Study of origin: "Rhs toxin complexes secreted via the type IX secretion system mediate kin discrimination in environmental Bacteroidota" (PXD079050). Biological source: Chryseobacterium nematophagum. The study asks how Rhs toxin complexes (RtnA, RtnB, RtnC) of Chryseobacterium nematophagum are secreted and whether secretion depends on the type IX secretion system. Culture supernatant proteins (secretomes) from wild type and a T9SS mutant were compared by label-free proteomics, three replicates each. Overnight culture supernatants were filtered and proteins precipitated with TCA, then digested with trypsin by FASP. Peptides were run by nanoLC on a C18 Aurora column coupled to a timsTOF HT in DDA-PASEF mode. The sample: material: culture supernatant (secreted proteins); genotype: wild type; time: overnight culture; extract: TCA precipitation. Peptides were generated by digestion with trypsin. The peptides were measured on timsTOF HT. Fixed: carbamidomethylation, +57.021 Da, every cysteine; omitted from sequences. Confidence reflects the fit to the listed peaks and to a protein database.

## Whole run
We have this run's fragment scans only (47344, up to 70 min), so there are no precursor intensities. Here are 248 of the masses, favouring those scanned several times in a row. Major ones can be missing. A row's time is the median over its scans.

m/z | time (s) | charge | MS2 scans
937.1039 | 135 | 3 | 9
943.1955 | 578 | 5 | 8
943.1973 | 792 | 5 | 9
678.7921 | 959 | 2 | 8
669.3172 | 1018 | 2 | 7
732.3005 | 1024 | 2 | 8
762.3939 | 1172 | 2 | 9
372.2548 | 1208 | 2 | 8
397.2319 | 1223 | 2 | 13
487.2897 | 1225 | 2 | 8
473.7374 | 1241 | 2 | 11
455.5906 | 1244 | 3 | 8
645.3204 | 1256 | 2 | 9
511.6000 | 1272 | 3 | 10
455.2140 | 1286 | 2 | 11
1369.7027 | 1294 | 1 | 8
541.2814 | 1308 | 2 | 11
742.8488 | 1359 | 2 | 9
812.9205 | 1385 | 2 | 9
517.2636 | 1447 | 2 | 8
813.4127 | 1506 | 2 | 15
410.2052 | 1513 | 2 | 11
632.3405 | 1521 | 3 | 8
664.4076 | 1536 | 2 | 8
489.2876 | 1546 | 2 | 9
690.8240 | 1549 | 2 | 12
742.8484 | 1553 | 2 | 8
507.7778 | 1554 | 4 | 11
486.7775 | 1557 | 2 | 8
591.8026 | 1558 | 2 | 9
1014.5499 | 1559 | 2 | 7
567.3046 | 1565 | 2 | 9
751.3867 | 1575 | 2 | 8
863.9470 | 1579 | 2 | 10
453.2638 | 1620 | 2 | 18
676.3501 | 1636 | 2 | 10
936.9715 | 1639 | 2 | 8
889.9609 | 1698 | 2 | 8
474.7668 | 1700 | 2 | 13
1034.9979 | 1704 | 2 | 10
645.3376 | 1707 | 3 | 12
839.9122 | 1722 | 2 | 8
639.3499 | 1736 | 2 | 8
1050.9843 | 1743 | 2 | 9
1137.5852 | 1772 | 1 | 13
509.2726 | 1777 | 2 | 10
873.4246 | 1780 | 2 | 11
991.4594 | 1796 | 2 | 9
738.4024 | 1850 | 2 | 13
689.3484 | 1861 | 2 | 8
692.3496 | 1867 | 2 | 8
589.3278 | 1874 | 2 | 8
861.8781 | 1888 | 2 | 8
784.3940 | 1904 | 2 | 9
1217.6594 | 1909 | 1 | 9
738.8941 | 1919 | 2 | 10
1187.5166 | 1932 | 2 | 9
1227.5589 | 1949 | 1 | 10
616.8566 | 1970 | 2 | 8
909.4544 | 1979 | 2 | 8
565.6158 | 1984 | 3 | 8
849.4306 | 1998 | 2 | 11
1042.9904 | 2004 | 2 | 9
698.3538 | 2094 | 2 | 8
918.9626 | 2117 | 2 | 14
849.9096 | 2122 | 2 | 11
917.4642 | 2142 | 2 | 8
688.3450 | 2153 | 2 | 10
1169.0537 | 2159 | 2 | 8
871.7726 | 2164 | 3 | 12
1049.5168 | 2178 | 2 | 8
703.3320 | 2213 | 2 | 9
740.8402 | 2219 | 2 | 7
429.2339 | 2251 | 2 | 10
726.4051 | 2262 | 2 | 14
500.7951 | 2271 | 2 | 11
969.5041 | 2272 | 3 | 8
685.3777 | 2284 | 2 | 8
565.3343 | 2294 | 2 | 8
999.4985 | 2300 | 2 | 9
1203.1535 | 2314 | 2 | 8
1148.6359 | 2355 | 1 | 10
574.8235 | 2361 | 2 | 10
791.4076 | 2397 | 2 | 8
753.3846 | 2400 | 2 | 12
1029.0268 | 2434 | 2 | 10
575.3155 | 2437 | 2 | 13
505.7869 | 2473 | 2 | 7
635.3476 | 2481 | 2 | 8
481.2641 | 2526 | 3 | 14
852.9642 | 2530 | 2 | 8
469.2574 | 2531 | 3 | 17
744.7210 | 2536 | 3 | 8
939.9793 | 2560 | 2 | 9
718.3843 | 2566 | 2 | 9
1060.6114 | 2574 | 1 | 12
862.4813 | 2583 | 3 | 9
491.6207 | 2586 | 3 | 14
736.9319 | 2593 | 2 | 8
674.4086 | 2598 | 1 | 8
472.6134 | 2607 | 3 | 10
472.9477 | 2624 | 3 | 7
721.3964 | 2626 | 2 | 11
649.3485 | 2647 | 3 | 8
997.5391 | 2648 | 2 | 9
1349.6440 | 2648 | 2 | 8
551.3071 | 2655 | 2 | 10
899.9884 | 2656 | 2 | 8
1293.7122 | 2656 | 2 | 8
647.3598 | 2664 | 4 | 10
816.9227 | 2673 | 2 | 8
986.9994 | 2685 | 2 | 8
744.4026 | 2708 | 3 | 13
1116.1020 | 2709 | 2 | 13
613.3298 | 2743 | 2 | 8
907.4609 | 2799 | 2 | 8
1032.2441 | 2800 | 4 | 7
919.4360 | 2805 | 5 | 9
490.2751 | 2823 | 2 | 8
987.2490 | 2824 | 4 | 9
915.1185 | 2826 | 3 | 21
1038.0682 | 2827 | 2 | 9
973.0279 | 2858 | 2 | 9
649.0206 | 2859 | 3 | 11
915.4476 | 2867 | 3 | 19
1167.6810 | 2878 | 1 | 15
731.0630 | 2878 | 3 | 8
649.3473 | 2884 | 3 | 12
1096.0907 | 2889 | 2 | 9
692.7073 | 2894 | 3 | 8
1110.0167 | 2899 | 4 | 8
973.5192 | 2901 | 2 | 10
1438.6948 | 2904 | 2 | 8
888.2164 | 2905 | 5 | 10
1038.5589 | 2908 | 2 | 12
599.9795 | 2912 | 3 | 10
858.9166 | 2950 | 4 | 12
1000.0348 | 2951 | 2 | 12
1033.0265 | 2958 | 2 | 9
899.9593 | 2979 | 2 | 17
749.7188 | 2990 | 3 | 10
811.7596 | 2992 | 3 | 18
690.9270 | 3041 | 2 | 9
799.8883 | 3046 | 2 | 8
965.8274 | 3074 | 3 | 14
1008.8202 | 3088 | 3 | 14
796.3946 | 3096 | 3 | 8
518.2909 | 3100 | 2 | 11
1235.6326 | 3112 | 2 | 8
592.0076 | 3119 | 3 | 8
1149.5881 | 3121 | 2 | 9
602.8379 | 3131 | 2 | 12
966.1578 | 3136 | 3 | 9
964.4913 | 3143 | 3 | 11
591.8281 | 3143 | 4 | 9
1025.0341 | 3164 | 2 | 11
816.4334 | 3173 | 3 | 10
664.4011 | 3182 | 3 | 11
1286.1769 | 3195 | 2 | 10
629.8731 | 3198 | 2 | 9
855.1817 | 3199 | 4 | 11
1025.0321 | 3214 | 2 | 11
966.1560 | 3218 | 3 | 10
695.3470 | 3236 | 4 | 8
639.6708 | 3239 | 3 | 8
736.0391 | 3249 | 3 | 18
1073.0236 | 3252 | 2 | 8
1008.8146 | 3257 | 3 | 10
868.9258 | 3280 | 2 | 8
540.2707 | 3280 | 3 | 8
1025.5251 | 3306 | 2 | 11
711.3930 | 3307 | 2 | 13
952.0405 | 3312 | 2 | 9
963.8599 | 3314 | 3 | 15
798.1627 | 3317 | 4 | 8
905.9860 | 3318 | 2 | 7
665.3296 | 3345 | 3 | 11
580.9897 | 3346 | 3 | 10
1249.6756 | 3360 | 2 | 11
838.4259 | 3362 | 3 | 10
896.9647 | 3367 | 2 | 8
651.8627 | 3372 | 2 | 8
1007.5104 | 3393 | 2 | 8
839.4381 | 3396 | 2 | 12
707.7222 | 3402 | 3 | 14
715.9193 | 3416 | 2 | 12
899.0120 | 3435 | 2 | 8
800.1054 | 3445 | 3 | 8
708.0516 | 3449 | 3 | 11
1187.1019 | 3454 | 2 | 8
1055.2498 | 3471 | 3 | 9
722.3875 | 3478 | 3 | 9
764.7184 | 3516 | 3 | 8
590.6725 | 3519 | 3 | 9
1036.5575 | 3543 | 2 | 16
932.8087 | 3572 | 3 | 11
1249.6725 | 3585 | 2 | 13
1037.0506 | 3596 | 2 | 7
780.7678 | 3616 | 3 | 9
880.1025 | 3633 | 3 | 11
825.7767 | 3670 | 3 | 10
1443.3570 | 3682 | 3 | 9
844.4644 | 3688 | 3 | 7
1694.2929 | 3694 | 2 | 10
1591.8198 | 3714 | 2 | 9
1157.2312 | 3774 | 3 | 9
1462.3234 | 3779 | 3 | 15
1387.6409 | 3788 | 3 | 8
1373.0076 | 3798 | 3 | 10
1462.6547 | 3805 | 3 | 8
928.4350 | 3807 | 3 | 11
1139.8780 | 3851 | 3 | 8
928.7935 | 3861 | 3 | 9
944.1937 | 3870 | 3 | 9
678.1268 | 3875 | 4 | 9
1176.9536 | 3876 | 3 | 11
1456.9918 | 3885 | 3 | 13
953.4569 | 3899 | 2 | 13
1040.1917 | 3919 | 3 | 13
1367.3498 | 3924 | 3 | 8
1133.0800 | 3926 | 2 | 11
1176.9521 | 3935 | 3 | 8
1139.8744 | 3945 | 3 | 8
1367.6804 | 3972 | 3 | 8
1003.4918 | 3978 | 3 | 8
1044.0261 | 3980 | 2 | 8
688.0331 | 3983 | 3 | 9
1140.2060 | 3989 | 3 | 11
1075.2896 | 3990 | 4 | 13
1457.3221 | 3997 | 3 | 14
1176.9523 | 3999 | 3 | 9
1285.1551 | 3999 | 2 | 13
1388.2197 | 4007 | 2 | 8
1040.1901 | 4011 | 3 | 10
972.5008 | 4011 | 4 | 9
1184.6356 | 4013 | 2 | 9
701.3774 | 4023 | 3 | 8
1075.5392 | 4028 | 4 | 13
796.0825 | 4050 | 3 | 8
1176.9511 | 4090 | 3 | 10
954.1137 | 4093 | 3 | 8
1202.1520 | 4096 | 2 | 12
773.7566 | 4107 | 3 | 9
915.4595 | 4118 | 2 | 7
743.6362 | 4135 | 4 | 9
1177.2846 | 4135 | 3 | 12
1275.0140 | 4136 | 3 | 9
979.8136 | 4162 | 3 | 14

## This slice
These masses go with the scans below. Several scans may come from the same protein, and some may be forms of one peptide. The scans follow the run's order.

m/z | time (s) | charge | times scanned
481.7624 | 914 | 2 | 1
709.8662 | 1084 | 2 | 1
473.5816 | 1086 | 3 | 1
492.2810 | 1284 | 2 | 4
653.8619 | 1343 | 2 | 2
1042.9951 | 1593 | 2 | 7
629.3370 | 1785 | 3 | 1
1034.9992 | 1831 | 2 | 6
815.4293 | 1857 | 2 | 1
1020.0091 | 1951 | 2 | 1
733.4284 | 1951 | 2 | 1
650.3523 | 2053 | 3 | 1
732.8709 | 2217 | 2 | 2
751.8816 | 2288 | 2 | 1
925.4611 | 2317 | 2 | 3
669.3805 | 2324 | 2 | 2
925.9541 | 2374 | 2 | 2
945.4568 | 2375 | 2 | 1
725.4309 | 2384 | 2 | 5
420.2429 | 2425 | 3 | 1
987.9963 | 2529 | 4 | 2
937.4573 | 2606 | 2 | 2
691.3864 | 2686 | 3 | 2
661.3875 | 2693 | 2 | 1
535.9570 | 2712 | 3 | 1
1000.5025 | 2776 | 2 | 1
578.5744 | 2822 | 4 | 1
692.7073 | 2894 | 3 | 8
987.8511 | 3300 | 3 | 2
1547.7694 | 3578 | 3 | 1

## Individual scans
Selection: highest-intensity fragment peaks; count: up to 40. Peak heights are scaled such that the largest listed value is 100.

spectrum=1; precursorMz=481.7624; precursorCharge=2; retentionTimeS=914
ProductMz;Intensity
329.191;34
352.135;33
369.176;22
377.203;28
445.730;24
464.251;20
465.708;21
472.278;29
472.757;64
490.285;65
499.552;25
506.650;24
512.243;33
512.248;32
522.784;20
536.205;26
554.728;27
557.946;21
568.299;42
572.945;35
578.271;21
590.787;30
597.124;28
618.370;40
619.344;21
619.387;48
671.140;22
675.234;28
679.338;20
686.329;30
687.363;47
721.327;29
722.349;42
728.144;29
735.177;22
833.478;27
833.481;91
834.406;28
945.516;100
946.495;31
Assigned peaks:
  377.203 y3+
  490.285 y4+
  833.478 y7+
  687.363 b6+
  472.278 y4-H2O+
  568.299 b5-H2O+
  472.757 p-H2O++
Peptide: ESQKLTEK (very high, 99%)
Source protein: Uncharacterized protein (D1632_13190, A0A3M7L745)

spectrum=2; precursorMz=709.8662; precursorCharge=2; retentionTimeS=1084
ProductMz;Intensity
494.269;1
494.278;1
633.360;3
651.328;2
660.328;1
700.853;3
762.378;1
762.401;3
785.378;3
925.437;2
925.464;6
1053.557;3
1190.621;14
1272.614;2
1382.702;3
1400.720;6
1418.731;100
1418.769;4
Assigned peaks:
  633.360 y6+
  762.401 y7+
  925.464 y8+
  1053.557 y9+
  1190.621 y10+
  660.328 y11++
  494.269 b4+
  1272.614 b11+
  651.328 y11-H2O++
  700.853 p-H2O++
  1418.731 p+
Peptide: VEHKYEITNTGK (very high, 99%)
Source protein: DUF1573 domain-containing protein (D1632_17555, A0A3M7L889)

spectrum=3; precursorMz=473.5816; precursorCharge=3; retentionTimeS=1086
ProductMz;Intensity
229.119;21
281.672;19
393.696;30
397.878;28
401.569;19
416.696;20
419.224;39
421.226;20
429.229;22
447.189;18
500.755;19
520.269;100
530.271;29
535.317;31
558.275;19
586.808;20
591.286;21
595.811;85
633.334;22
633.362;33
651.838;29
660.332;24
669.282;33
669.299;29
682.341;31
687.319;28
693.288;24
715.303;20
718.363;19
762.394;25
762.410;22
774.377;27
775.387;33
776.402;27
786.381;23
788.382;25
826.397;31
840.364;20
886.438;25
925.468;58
Same neutral mass as scan 2, in a different charge state and at about the same time. Recurring here: scan 2's y6+, y7+, y8+ and y11++.
Assigned peaks:
  419.224 y4+
  520.269 y5+
  633.362 y6+
  762.394 y7+
  925.468 y8+
  595.811 y10++
  660.332 y11++
  229.119 b2+
  786.381 b6+
  393.696 b6++
  500.755 b8++
  586.808 y10-H2O++
Peptide: VEHKYEITNTGK (very high, 99%)
Source protein: DUF1573 domain-containing protein (D1632_17555, A0A3M7L889)

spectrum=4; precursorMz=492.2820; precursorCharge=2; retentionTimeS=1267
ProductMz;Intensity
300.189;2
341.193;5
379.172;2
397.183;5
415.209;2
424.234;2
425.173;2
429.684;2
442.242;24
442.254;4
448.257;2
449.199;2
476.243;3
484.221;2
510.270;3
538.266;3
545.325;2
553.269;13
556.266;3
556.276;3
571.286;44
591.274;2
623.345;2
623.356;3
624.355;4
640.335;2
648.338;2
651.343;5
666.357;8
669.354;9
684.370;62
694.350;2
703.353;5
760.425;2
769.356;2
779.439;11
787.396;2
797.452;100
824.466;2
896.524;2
Assigned peaks:
  341.193 y3+
  442.242 y4+
  571.286 y5+
  684.370 y6+
  797.452 y7+
  896.524 y8+
  300.189 b3+
  424.234 y4-H2O+
  553.269 y5-H2O+
  666.357 y6-H2O+
  779.439 y7-H2O+
Peptide: SVLIETGHK (very high, 99%)
Source protein: Methionine--tRNA ligase (metG, A0A3M7LAG3)

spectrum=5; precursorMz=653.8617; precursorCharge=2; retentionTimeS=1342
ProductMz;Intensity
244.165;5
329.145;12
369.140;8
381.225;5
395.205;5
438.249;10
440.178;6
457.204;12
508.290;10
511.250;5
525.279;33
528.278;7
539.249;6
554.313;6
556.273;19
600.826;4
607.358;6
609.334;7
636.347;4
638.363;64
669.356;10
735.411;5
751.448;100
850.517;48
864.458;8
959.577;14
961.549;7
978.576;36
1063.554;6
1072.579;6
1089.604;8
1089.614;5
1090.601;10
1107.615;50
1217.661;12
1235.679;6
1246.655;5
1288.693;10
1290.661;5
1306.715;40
Assigned peaks:
  244.165 y2+
  381.225 y3+
  438.249 y4+
  525.279 y5+
  638.363 y6+
  751.448 y7+
  850.517 y8+
  978.576 y9+
  1107.615 y10+
  554.313 y10++
  1235.679 y11+
  329.145 b3+
  457.204 b4+
  556.273 b5+
  669.356 b6+
  1063.554 b10+
  961.549 y9-NH3+
  1089.604 y10-H2O+
  1090.601 y10-NH3+
  1217.661 y11-H2O+
  609.334 y11-H2O++
  440.178 b4-NH3+
  539.249 b5-NH3+
  528.278 a5+
  1306.715 p+
  395.205 int LSGH
Peptide: AQEQVILSGHPK (very high, 99%)
Source protein: DUF1573 domain-containing protein (D1632_17555, A0A3M7L889)

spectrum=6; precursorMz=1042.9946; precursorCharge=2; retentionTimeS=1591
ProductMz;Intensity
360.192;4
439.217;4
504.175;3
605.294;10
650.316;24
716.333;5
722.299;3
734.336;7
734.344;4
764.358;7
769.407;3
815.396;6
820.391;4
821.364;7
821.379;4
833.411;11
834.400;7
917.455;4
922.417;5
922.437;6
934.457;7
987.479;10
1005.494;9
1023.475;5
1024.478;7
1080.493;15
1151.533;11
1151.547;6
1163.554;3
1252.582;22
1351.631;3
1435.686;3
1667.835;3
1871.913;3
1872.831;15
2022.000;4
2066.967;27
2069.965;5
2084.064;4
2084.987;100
Assigned peaks:
  439.217 y3+
  650.316 y5+
  764.358 y6+
  821.379 y7+
  922.417 y8+
  1023.475 y9+
  1080.493 y10+
  1151.533 y11+
  1252.582 y12+
  1351.631 y13+
  1872.831 y18+
  360.192 b3+
  605.294 b6+
  734.336 b7+
  833.411 b8+
  934.457 b9+
  1005.494 b10+
  1163.554 b12+
  1435.686 b15+
  716.333 b7-H2O+
  769.407 b8-CH4SO+
  815.396 b8-H2O+
  987.479 b10-H2O+
  2084.987 p+
  1024.478 y9+ isotope
Peptide: VIM(+15.99)SGTEVTAGTTGNPNYEK (very high, 99%)
Source protein: Uncharacterized protein (D1632_13190, A0A3M7L745)

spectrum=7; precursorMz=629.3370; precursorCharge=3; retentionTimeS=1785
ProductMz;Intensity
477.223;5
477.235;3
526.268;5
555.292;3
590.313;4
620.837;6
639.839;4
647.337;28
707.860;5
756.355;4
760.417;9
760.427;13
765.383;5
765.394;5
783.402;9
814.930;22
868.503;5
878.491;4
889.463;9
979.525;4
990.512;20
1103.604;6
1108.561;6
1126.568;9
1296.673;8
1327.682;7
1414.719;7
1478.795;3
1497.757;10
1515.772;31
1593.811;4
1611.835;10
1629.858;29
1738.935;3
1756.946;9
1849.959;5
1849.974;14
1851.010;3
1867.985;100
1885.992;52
Assigned peaks:
  477.235 y4+
  590.313 y5+
  647.337 y6+
  760.417 y7+
  889.463 y8+
  990.512 y9+
  1103.604 y10+
  620.837 y11++
  1327.682 y12+
  1414.719 y13+
  707.860 y13++
  1515.772 y14+
  814.930 y15++
  1756.946 y16+
  783.402 b7+
  1126.568 b10+
  1296.673 b12+
  1611.835 b15+
  1497.757 y14-H2O+
  1738.935 y16-H2O+
  765.394 b7-H2O+
  979.525 b9-H2O+
  1108.561 b10-H2O+
  639.839 b12-H2O++
  1478.795 b14-H2O+
  1593.811 b15-H2O+
  1885.992 p+
Peptide: EKITSSHLTELGLSDQK (very high, 99%)
Source protein: Uncharacterized protein (D1632_13190, A0A3M7L745)

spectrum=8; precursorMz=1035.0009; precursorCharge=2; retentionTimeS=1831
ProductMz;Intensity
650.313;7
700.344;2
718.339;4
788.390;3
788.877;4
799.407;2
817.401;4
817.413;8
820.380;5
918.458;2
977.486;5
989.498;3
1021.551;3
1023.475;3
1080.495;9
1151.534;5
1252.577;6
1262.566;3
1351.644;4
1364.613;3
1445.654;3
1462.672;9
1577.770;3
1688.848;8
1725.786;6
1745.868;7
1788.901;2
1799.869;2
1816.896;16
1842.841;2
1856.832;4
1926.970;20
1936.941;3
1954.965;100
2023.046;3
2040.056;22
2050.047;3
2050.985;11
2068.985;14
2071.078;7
Relative to scan 6, this peptide measures about 15.99 Da lighter. The peaks in common include scan 6's y5+, y9+, y10+, y11+, y12+ and y13+. Shifted by that mass: that scan's b7+ to 718.339, b8+ to 817.413, b9+ to 918.458, b10+ to 989.498, y18+ to 1856.832.
Assigned peaks:
  650.313 y5+
  1023.475 y9+
  1080.495 y10+
  1151.534 y11+
  1252.577 y12+
  1351.644 y13+
  1725.786 y17+
  1856.832 y18+
  718.339 b7+
  817.413 b8+
  918.458 b9+
  989.498 b10+
  1462.672 y14-H2O+
  799.407 b8-H2O+
  2068.985 p+
Peptide: VIMSGTEVTAGTTGNPNYEK (high, 90%)
Source protein: Uncharacterized protein (D1632_13190, A0A3M7L745)

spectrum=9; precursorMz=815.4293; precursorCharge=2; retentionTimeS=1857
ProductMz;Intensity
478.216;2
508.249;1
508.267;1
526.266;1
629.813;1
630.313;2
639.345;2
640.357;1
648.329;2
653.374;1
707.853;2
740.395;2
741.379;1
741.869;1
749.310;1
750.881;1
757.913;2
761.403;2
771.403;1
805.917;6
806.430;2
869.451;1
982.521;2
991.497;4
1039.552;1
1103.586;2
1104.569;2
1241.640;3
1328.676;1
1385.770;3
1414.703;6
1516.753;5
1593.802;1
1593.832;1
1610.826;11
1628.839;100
Assigned peaks:
  478.216 y4+
  648.329 y6+
  761.403 y7+
  991.497 y9+
  1104.569 y10+
  1241.640 y11+
  1328.676 y12+
  1516.753 y14+
  526.266 b5+
  639.345 b6+
  740.395 b7+
  869.451 b8+
  982.521 b9+
  1039.552 b10+
  630.313 y6-H2O+
  508.249 b5-H2O+
  806.430 p-H2O++
Peptide: ITSSHLTELGLSDQ(+0.98)K (high, 95%)
Source protein: Uncharacterized protein (D1632_13190, A0A3M7L745)

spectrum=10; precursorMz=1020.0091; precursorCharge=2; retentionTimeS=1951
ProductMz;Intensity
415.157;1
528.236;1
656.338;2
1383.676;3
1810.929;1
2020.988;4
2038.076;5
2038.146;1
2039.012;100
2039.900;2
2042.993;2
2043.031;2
Assigned peaks:
  1383.676 y12+
  1810.929 y16+
  415.157 b4+
  528.236 b5+
  656.338 b6+
  2039.012 p+
Peptide: NNEGLKPTYIDQYEVGAK (low, 60%)
Source protein: TonB-dependent siderophore receptor (D1632_16715, A0A3M7L5T0), if the peptide is right

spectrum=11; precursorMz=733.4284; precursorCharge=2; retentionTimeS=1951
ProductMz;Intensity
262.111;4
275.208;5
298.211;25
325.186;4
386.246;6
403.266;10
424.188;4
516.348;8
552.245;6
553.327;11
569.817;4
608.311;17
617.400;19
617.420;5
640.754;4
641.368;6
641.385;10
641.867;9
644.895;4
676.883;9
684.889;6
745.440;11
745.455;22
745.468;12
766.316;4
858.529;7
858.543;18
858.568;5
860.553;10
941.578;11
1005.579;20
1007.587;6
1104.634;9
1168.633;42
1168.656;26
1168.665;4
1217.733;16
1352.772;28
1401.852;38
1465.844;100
Assigned peaks:
  275.208 y2+
  403.266 y3+
  516.348 y4+
  617.400 y5+
  745.455 y6+
  858.543 y7+
  1005.579 y8+
  1168.633 y9+
  641.368 y10++
  1352.772 y11+
  676.883 y11++
  298.211 b3+
  608.311 b5+
  386.246 y3-NH3+
  941.578 y8-CH4SO+
  1104.634 y9-CH4SO+
  1465.844 p+
  424.188 int IYM(+15.99)
  552.245 int YM(+15.99)IQ
Peptide: IAIYM(+15.99)IQTIQKK (very high, 99%)
Source protein: Uncharacterized protein (D1632_13190, A0A3M7L745)

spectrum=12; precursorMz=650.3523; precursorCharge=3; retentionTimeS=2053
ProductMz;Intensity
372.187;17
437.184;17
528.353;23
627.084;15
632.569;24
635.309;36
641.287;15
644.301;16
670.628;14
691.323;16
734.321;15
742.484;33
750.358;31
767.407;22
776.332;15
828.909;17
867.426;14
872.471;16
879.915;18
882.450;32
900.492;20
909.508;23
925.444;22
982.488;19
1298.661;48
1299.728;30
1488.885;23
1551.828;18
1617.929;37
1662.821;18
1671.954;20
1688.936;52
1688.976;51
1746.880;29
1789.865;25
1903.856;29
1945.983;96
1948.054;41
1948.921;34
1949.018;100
Assigned peaks:
  528.353 y5+
  742.484 y7+
  1488.885 y13+
  1617.929 y14+
  1688.976 y15+
  909.508 y16++
Peptide: MEAETFKEIQTLGPVKK (high, 90%)
Source protein: Cell division protein FtsX (D1632_13390, A0A3M7L782)

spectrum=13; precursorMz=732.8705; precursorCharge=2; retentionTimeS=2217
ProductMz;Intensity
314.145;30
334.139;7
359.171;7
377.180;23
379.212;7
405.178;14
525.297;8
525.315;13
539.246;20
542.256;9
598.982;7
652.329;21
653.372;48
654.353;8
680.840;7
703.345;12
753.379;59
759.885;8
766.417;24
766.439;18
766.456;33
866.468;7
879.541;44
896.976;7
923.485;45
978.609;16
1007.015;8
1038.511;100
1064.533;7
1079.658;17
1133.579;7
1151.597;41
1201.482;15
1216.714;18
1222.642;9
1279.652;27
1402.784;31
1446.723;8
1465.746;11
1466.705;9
Assigned peaks:
  539.246 y4+
  652.329 y5+
  753.379 y6+
  866.468 y7+
  923.485 y8+
  1038.511 y9+
  1151.597 y10+
  1222.642 y11+
  1279.652 y12+
  314.145 b4+
  542.256 b6+
  1133.579 y10-H2O+
Peptide: NAGAIDGITINDYK (very high, 99%)
Source protein: Uncharacterized protein (D1632_13190, A0A3M7L745)

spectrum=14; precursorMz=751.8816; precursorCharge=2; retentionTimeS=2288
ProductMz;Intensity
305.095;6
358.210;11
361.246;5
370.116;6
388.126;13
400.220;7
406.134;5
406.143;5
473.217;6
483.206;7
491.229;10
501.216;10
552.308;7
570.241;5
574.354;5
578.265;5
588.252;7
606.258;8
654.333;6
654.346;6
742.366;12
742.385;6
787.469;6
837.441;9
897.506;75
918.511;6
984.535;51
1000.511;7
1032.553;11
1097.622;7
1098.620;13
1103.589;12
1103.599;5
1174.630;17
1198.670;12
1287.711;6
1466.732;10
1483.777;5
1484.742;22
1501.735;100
Assigned peaks:
  358.210 y3+
  897.506 y8+
  984.535 y9+
  1097.622 y10+
  1198.670 y11+
  305.095 b3+
  406.143 b4+
  606.258 b6+
  388.126 b4-H2O+
  501.216 b5-H2O+
  588.252 b6-H2O+
  578.265 a6+
  654.346 int PSELIN
Peptide: CGSTLSPSELINPK (high, 90%)
Source protein: Methionine--tRNA ligase (metG, A0A3M7LAG3)
Probably mixed in: SQIAANMNVNVTLK, 2+, precursor 751.90. Ions: y3+ 361.246, b4+ 400.220, y5+ 574.354, y7+ 787.469, y8+ 918.511, y9+ 1032.553, y10+ 1103.589, y11+ 1174.630, y12+ 1287.711

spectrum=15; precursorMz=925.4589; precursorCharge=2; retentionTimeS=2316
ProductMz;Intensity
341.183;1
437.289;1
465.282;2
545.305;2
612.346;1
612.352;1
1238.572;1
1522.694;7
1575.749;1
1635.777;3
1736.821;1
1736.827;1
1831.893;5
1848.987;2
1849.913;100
Assigned peaks:
  545.305 y5+
  1238.572 y11+
  1522.694 y13+
  1635.777 y14+
  1736.821 y15+
  465.282 b4+
  612.352 b5+
  1575.749 b14+
  437.289 a4+
  1849.913 p+
Peptide: ITLHFDSTNFEGNVQK (high, 90%)
Source protein: DUF1573 domain-containing protein (D1632_17555, A0A3M7L889)

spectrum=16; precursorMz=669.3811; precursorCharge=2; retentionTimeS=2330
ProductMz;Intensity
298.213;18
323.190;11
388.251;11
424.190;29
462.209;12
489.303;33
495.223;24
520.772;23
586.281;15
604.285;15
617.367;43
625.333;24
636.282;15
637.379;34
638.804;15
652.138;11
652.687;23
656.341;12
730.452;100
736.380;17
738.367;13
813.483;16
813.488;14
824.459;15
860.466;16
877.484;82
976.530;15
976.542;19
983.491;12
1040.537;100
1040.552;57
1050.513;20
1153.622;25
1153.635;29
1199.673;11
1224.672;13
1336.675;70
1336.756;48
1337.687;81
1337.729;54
Relative to scan 11, this peptide measures about 128.09 Da lighter. Recurring here: scan 11's b3+. Moved by the same mass: that scan's y4+ to 388.251 (y3+ here), y5+ to 489.303 (y4+ here), y6+ to 617.367 (y5+ here), y7+ to 730.452 (y6+ here), y8+ to 877.484 (y7+ here).
Assigned peaks:
  388.251 y3+
  489.303 y4+
  617.367 y5+
  730.452 y6+
  877.484 y7+
  1040.552 y8+
  520.772 y8++
  1153.622 y9+
  1224.672 y10+
  298.213 b3+
  813.488 y7-CH4SO+
  860.466 y7-NH3+
  637.379 p-CH4SO++
  424.190 int IYM(+15.99)
Peptide: IAIYM(+15.99)IQTIQK (very high, 99%)
Source protein: Uncharacterized protein (D1632_13190, A0A3M7L745)

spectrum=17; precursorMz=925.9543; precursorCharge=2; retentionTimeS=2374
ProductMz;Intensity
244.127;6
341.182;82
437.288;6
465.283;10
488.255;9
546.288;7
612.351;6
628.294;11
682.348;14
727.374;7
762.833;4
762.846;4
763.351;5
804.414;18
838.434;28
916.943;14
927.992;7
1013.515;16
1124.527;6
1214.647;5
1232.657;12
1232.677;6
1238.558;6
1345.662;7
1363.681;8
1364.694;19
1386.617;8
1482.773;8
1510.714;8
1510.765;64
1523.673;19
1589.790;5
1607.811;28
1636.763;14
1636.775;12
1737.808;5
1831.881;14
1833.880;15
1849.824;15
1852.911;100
Compared with scan 15, the neutral mass is about 0.99 Da heavier. The peaks in common include that scan's b4+ and b5+. Shifted by that mass: that scan's y5+ to 546.288, y13+ to 1523.673, y14+ to 1636.763, y15+ to 1737.808.
Assigned peaks:
  546.288 y5+
  1124.527 y10+
  1386.617 y12+
  1523.673 y13+
  1636.763 y14+
  1737.808 y15+
  465.283 b4+
  612.351 b5+
  727.374 b6+
  437.288 a4+
  916.943 p-H2O++
Peptide: ITLHFDSTNFEGNVQ(+0.98)K (low, 60%); or ITLHFDSTNFEGN(+0.98)VQK (very low, 20%)
Source protein: DUF1573 domain-containing protein (D1632_17555, A0A3M7L889)

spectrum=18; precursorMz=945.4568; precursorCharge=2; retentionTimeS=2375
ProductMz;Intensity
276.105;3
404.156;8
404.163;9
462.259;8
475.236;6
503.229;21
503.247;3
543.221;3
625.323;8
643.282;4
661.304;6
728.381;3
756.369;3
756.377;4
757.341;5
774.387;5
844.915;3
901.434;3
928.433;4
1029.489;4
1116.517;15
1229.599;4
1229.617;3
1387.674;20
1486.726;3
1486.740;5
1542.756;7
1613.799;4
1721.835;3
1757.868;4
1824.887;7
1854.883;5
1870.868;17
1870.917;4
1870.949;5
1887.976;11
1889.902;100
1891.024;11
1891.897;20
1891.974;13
Assigned peaks:
  462.259 y4+
  625.323 y5+
  901.434 y7+
  1029.489 y8+
  1116.517 y9+
  1229.599 y10+
  1387.674 y12+
  1486.740 y13+
  276.105 b2+
  404.163 b3+
  503.229 b4+
  661.304 b6+
  774.387 b7+
  543.221 b5-NH3+
  643.282 b6-H2O+
  756.369 b7-H2O+
  757.341 b7-NH3+
  475.236 a4+
  1889.902 p+
Peptide: M(+15.99)QQVGTISQEFYTDVK (very high, 99%)
Source protein: Uncharacterized protein (D1632_13190, A0A3M7L745)

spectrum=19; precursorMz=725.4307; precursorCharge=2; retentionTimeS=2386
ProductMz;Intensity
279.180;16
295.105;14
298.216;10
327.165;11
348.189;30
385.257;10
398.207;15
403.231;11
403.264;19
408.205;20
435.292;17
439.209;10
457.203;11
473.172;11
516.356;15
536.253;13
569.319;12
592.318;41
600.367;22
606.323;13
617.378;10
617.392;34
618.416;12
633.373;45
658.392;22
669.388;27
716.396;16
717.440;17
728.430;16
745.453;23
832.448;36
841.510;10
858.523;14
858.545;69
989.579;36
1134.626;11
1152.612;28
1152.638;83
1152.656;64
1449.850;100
Compared with scan 11, the neutral mass is about 16.00 Da lighter. The peaks in common include scan 11's b3+, y3+, y4+, y5+, y6+ and y7+. Moved by the same mass, divided by the ion's charge: scan 11's b5+ to 592.318, y8+ to 989.579, y9+ to 1152.638, y10++ to 633.373.
Assigned peaks:
  403.264 y3+
  516.356 y4+
  617.392 y5+
  745.453 y6+
  858.545 y7+
  989.579 y8+
  1152.638 y9+
  633.373 y10++
  298.216 b3+
  592.318 b5+
  385.257 y3-H2O+
  600.367 y5-NH3+
  728.430 y6-NH3+
  841.510 y7-NH3+
  1134.626 y9-H2O+
  1449.850 p+
  348.189 int AIY
  536.253 int YMIQ
Peptide: IAIYMIQTIQKK (very high, 99%)
Source protein: Uncharacterized protein (D1632_13190, A0A3M7L745)

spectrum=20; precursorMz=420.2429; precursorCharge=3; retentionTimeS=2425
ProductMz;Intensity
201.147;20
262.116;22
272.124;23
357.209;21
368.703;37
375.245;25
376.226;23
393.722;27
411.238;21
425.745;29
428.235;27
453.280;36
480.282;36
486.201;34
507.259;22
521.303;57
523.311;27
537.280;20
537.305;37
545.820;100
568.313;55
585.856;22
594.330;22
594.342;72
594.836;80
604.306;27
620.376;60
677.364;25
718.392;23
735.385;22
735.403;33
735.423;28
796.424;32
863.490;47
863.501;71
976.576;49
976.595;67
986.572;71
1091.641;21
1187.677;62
Assigned peaks:
  521.303 y4+
  620.376 y5+
  735.403 y6+
  863.501 y7+
  976.576 y8+
  545.820 y9++
  1187.677 y10+
  594.342 y10++
  357.209 y3-NH3+
  480.282 y8-NH3++
  537.305 y9-NH3++
  453.280 int PNIK
Peptide: APNIKDVFNLK (very high, 99%)
Source protein: Uncharacterized protein (D1632_13190, A0A3M7L745)

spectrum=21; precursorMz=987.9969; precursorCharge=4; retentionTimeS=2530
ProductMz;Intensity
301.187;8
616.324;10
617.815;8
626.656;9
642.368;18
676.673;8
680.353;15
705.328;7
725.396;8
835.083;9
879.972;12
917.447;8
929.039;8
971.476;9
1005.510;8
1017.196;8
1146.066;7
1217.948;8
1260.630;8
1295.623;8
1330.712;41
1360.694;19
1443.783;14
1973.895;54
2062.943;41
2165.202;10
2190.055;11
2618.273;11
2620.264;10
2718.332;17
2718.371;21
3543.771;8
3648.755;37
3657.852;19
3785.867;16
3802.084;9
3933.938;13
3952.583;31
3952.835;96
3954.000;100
Assigned peaks:
  301.187 y3+
  642.368 y6+
  680.353 y12++
  2062.943 y19+
  2718.332 y25+
  3543.771 y33+
  3785.867 y35+
  616.324 b11++
  1330.712 b12+
  1443.783 b13+
  879.972 b16++
  1295.623 b24++
  3648.755 b33+
Peptide: YEITNTGKNPLVISEVKPGCGCTAPDFTKEPIMPGK (high, 90%)
Source protein: DUF1573 domain-containing protein (D1632_17555, A0A3M7L889)

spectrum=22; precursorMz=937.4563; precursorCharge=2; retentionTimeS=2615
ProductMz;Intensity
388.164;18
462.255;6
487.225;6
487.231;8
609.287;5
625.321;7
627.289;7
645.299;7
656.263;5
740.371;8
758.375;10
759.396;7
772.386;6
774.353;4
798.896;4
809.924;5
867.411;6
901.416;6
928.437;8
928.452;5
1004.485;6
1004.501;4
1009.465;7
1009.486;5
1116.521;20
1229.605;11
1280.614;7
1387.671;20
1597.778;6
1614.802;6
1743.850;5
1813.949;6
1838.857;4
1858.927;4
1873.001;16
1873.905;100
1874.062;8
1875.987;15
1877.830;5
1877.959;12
Against scan 18, the neutral mass is about 16.00 Da lighter. The peaks in common include scan 18's y4+, y5+, y7+, y9+, y10+ and y12+. Shifted by that mass: that scan's b3+ to 388.164, b4+ to 487.231, b6+ to 645.299, b7+ to 758.375.
Assigned peaks:
  462.255 y4+
  625.321 y5+
  772.386 y6+
  901.416 y7+
  1116.521 y9+
  1229.605 y10+
  1387.671 y12+
  1614.802 y14+
  388.164 b3+
  487.231 b4+
  645.299 b6+
  758.375 b7+
  1597.778 y14-NH3+
  798.896 y14-H2O++
  627.289 b6-H2O+
  740.371 b7-H2O+
  928.452 p-H2O++
  1873.905 p+
Peptide: MQQVGTISQEFYTDVK (very high, 99%)
Source protein: Uncharacterized protein (D1632_13190, A0A3M7L745)

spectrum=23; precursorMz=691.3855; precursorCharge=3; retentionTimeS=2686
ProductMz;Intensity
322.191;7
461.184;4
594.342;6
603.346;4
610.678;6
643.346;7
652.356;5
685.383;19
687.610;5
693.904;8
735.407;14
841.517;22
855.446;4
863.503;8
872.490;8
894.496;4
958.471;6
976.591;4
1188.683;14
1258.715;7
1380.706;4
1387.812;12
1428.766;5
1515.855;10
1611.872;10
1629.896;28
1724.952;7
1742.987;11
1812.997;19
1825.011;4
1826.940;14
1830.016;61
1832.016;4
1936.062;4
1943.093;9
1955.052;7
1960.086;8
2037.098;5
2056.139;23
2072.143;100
Relative to scan 20, the neutral mass is about 813.43 Da heavier. The peaks in common include that scan's y6+, y7+, y8+ and y10++.
Assigned peaks:
  735.407 y6+
  863.503 y7+
  976.591 y8+
  594.342 y10++
  1258.715 y11+
  693.904 y12++
  1515.855 y13+
  1629.896 y14+
  1742.987 y15+
  1830.016 y16+
  610.678 y16+++
  1943.093 y17+
  603.346 y5-NH3+
  1611.872 y14-H2O+
  1724.952 y15-H2O+
  1812.997 y16-NH3+
  685.383 p-H2O+++
  2072.143 p+
Peptide: ELSLNEKAPNIKDVFNLK (very high, 99%)
Source protein: Uncharacterized protein (D1632_13190, A0A3M7L745)

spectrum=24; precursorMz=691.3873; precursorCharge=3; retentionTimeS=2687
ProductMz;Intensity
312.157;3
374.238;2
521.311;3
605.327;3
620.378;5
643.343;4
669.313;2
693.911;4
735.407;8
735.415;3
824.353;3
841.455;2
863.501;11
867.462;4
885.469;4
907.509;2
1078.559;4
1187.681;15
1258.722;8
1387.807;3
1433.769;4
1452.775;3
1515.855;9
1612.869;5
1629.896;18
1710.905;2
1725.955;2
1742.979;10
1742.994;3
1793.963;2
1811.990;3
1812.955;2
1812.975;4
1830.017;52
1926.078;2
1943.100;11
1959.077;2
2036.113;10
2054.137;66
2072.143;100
The same precursor as scan 23 and at about the same time. Recurring here: scan 23's y7+, y11+, y12++, y13+, y14+, y15+, y16+ and y17+.
Assigned peaks:
  374.238 y3+
  521.311 y4+
  620.378 y5+
  735.407 y6+
  863.501 y7+
  1187.681 y10+
  1258.722 y11+
  693.911 y12++
  1515.855 y13+
  1629.896 y14+
  1742.979 y15+
  1830.017 y16+
  1943.100 y17+
  885.469 b8+
  605.327 b11++
  1452.775 b13+
  1812.955 b16+
  1612.869 y14-NH3+
  1725.955 y15-NH3+
  1811.990 y16-H2O+
  1812.975 y16-NH3+
  1926.078 y17-NH3+
  312.157 b3-H2O+
  669.313 b6-NH3+
  867.462 b8-H2O+
  1078.559 b10-H2O+
  2072.143 p+
Peptide: ELSLNEKAPNIKDVFNLK (very high, 99%)
Source protein: Uncharacterized protein (D1632_13190, A0A3M7L745)

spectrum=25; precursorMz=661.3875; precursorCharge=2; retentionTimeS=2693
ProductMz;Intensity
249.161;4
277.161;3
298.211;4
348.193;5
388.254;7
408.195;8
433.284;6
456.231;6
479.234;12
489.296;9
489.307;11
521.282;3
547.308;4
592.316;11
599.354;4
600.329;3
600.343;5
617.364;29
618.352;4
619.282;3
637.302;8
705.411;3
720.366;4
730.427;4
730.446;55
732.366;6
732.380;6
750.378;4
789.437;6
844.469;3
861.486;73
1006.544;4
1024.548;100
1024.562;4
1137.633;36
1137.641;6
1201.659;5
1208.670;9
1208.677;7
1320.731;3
Relative to scan 16, the neutral mass is about 15.99 Da lighter. Shared peaks include that scan's b3+, y3+, y4+, y5+ and y6+. Shifted by that mass: scan 16's y7+ to 861.486, y8+ to 1024.548, y9+ to 1137.633, y10+ to 1208.670.
Assigned peaks:
  388.254 y3+
  489.307 y4+
  617.364 y5+
  730.446 y6+
  861.486 y7+
  1024.548 y8+
  1137.633 y9+
  1208.670 y10+
  298.211 b3+
  592.316 b5+
  599.354 y5-H2O+
  600.329 y5-NH3+
  1006.544 y8-H2O+
  348.193 int AIY
  408.195 int IYM
  479.234 int AIYM
  521.282 int IYMI
Peptide: IAIYMIQTIQK (very high, 99%)
Source protein: Uncharacterized protein (D1632_13190, A0A3M7L745)

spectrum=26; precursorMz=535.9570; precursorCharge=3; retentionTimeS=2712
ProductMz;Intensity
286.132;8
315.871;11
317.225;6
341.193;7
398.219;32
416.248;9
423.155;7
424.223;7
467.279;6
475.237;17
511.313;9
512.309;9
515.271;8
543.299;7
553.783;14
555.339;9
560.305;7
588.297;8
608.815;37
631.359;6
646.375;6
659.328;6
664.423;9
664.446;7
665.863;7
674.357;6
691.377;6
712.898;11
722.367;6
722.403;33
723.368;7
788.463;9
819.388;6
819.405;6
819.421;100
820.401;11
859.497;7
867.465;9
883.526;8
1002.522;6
Assigned peaks:
  341.193 y3+
  722.367 y6+
  819.421 y7+
  608.815 y10++
  674.357 b5+
  398.219 int IFH
Peptide: YLIFHLPYAFHGK (high, 90%)
Source protein: Hydroxymethylglutaryl-CoA synthase family protein (D1632_07395, A0A3M7LA70)

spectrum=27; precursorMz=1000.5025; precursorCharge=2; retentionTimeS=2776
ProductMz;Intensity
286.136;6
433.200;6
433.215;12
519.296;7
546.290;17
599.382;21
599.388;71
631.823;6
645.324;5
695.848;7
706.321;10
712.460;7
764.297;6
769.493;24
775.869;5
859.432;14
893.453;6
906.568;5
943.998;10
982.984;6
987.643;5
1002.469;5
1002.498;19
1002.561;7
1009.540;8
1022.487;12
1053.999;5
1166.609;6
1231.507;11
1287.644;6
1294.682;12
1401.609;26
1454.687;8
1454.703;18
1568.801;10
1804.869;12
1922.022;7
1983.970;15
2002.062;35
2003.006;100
Assigned peaks:
  599.388 y5+
  712.460 y6+
  769.493 y7+
  1294.682 y12+
  1454.703 y13+
  893.453 y16++
  286.136 b3+
  433.215 b4+
  546.290 b5+
  706.321 b6+
  1231.507 b11+
  1401.609 b13+
Peptide: DVAFICGSDEHGIPITIR (very high, 99%)
Source protein: Methionine--tRNA ligase (metG, A0A3M7LAG3)

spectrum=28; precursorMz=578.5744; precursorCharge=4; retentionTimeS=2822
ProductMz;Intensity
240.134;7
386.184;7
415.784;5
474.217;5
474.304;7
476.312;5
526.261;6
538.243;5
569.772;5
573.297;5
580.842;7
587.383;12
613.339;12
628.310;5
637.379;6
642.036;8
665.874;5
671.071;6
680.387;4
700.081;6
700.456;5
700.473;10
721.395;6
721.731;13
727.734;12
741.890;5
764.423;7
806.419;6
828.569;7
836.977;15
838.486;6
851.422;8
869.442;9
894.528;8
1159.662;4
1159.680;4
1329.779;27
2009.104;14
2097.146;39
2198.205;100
Against scan 9, this peptide measures about 681.42 Da heavier. Recurring here: that scan's b5+ and b8+. Shifted by that mass: that scan's y4+ to 1159.662 (y10+ here), y6+ to 1329.779 (y12+ here), y14+ to 2198.205 (y20+ here).
Assigned peaks:
  474.304 y4+
  587.383 y5+
  700.473 y6+
  828.569 y7+
  1159.662 y10+
  1329.779 y12+
  836.977 y15++
  2097.146 y19+
  2198.205 y20+
  526.261 b5+
  869.442 b8+
  806.419 b15++
  613.339 b17+++
  851.422 b8-H2O+
Peptide: ITSSHLTELGLSDQ(+0.98)KILSIVR (high, 95%)
Source protein: Uncharacterized protein (D1632_13190, A0A3M7L745)

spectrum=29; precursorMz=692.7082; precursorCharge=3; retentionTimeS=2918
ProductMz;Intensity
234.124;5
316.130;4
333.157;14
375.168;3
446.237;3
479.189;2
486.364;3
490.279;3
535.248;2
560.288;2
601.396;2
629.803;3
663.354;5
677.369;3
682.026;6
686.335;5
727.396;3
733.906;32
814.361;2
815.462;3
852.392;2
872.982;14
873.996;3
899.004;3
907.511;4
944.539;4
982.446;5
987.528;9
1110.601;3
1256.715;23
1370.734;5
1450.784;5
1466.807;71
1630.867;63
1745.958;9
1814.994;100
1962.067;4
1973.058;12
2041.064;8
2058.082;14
Assigned peaks: none made
Peptide: none found

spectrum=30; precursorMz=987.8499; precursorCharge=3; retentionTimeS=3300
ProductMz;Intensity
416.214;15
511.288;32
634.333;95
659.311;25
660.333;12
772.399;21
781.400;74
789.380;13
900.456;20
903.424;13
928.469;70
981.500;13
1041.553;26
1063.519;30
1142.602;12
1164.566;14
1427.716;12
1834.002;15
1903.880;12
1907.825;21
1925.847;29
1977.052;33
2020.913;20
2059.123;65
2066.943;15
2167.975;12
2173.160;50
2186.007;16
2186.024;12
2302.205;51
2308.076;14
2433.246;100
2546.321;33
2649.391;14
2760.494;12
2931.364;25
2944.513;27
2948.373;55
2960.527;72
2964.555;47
Assigned peaks:
  1834.002 y16+
  2059.123 y18+
  2173.160 y19+
  2302.205 y20+
  2433.246 y21+
  2546.321 y22+
  416.214 b4+
  660.333 b6+
  789.380 b7+
  903.424 b8+
  1142.602 y20-H2O++
  511.288 b5-H2O+
Peptide: SNLTIMENPQPISIVTHEIIEQQQAK (high, 90%)
Source protein: TonB-dependent siderophore receptor (D1632_16715, A0A3M7L5T0)

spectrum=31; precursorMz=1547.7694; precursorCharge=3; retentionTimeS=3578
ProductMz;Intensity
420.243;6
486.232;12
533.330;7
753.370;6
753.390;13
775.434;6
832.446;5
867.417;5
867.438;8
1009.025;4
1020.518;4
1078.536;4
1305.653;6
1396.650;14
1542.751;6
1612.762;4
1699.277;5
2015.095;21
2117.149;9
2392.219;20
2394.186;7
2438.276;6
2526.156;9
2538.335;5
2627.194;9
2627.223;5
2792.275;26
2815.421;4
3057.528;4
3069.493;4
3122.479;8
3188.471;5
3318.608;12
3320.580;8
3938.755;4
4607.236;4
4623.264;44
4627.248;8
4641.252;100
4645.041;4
Assigned peaks: none made
Peptide: none found

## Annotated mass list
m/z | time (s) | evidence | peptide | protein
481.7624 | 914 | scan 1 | ESQKLTEK | Uncharacterized protein (A0A3M7L745)
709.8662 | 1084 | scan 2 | VEHKYEITNTGK | DUF1573 domain-containing protein (A0A3M7L889)
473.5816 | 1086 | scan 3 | VEHKYEITNTGK | DUF1573 domain-containing protein (A0A3M7L889)
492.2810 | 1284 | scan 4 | SVLIETGHK | metG
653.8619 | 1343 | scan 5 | AQEQVILSGHPK | DUF1573 domain-containing protein (A0A3M7L889)
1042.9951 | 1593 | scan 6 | VIM(+15.99)SGTEVTAGTTGNPNYEK | Uncharacterized protein (A0A3M7L745)
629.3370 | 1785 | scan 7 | EKITSSHLTELGLSDQK | Uncharacterized protein (A0A3M7L745)
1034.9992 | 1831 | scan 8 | VIMSGTEVTAGTTGNPNYEK | Uncharacterized protein (A0A3M7L745)
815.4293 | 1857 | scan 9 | ITSSHLTELGLSDQ(+0.98)K | Uncharacterized protein (A0A3M7L745)
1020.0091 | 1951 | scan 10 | NNEGLKPTYIDQYEVGAK (uncertain) | TonB-dependent siderophore receptor (A0A3M7L5T0), if the peptide is right
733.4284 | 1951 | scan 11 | IAIYM(+15.99)IQTIQKK | Uncharacterized protein (A0A3M7L745)
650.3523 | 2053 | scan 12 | MEAETFKEIQTLGPVKK | Cell division protein FtsX (A0A3M7L782)
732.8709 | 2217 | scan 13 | NAGAIDGITINDYK | Uncharacterized protein (A0A3M7L745)
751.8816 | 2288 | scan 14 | CGSTLSPSELINPK | metG
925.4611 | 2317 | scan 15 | ITLHFDSTNFEGNVQK | DUF1573 domain-containing protein (A0A3M7L889)
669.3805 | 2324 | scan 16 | IAIYM(+15.99)IQTIQK | Uncharacterized protein (A0A3M7L745)
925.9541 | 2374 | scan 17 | ITLHFDSTNFEGNVQ(+0.98)K (site uncertain) | DUF1573 domain-containing protein (A0A3M7L889)
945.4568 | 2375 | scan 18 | M(+15.99)QQVGTISQEFYTDVK | Uncharacterized protein (A0A3M7L745)
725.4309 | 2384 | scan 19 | IAIYMIQTIQKK | Uncharacterized protein (A0A3M7L745)
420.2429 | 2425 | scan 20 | APNIKDVFNLK | Uncharacterized protein (A0A3M7L745)
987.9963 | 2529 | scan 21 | YEITNTGKNPLVISEVKPGCGCTAPDFTKEPIMPGK | DUF1573 domain-containing protein (A0A3M7L889)
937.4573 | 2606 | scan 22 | MQQVGTISQEFYTDVK | Uncharacterized protein (A0A3M7L745)
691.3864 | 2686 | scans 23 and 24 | ELSLNEKAPNIKDVFNLK | Uncharacterized protein (A0A3M7L745)
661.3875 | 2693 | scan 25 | IAIYMIQTIQK | Uncharacterized protein (A0A3M7L745)
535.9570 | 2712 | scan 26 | YLIFHLPYAFHGK | Hydroxymethylglutaryl-CoA synthase family protein (A0A3M7LA70)
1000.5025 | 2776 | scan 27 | DVAFICGSDEHGIPITIR | metG
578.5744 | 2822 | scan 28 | ITSSHLTELGLSDQ(+0.98)KILSIVR | Uncharacterized protein (A0A3M7L745)
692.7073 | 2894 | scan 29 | unassigned | -
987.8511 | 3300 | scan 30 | SNLTIMENPQPISIVTHEIIEQQQAK | TonB-dependent siderophore receptor (A0A3M7L5T0)
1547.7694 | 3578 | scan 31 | unassigned | -

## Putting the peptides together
- Scans 1, 6, 7, 8, 9, 11, 13, 16, 18, 19, 20, 22, 23, 24, 25 and 28: 11 peptides of Uncharacterized protein (D1632_13190, A0A3M7L745). These scans cover residues 85-107, 112-125, 165-184, 235-242, 253-264, 305-320 and 325-342 of its 342 residues.
- Scans 2, 3, 5, 15, 17 and 21: 4 peptides of DUF1573 domain-containing protein (D1632_17555, A0A3M7L889). These scans cover residues 27-38, 86-125 and 129-144 of its 167 residues.
- Scans 4, 14 and 27: 3 peptides of Methionine--tRNA ligase (metG, A0A3M7LAG3). These scans cover residues 43-60, 160-173 and 520-528 of its 678 residues.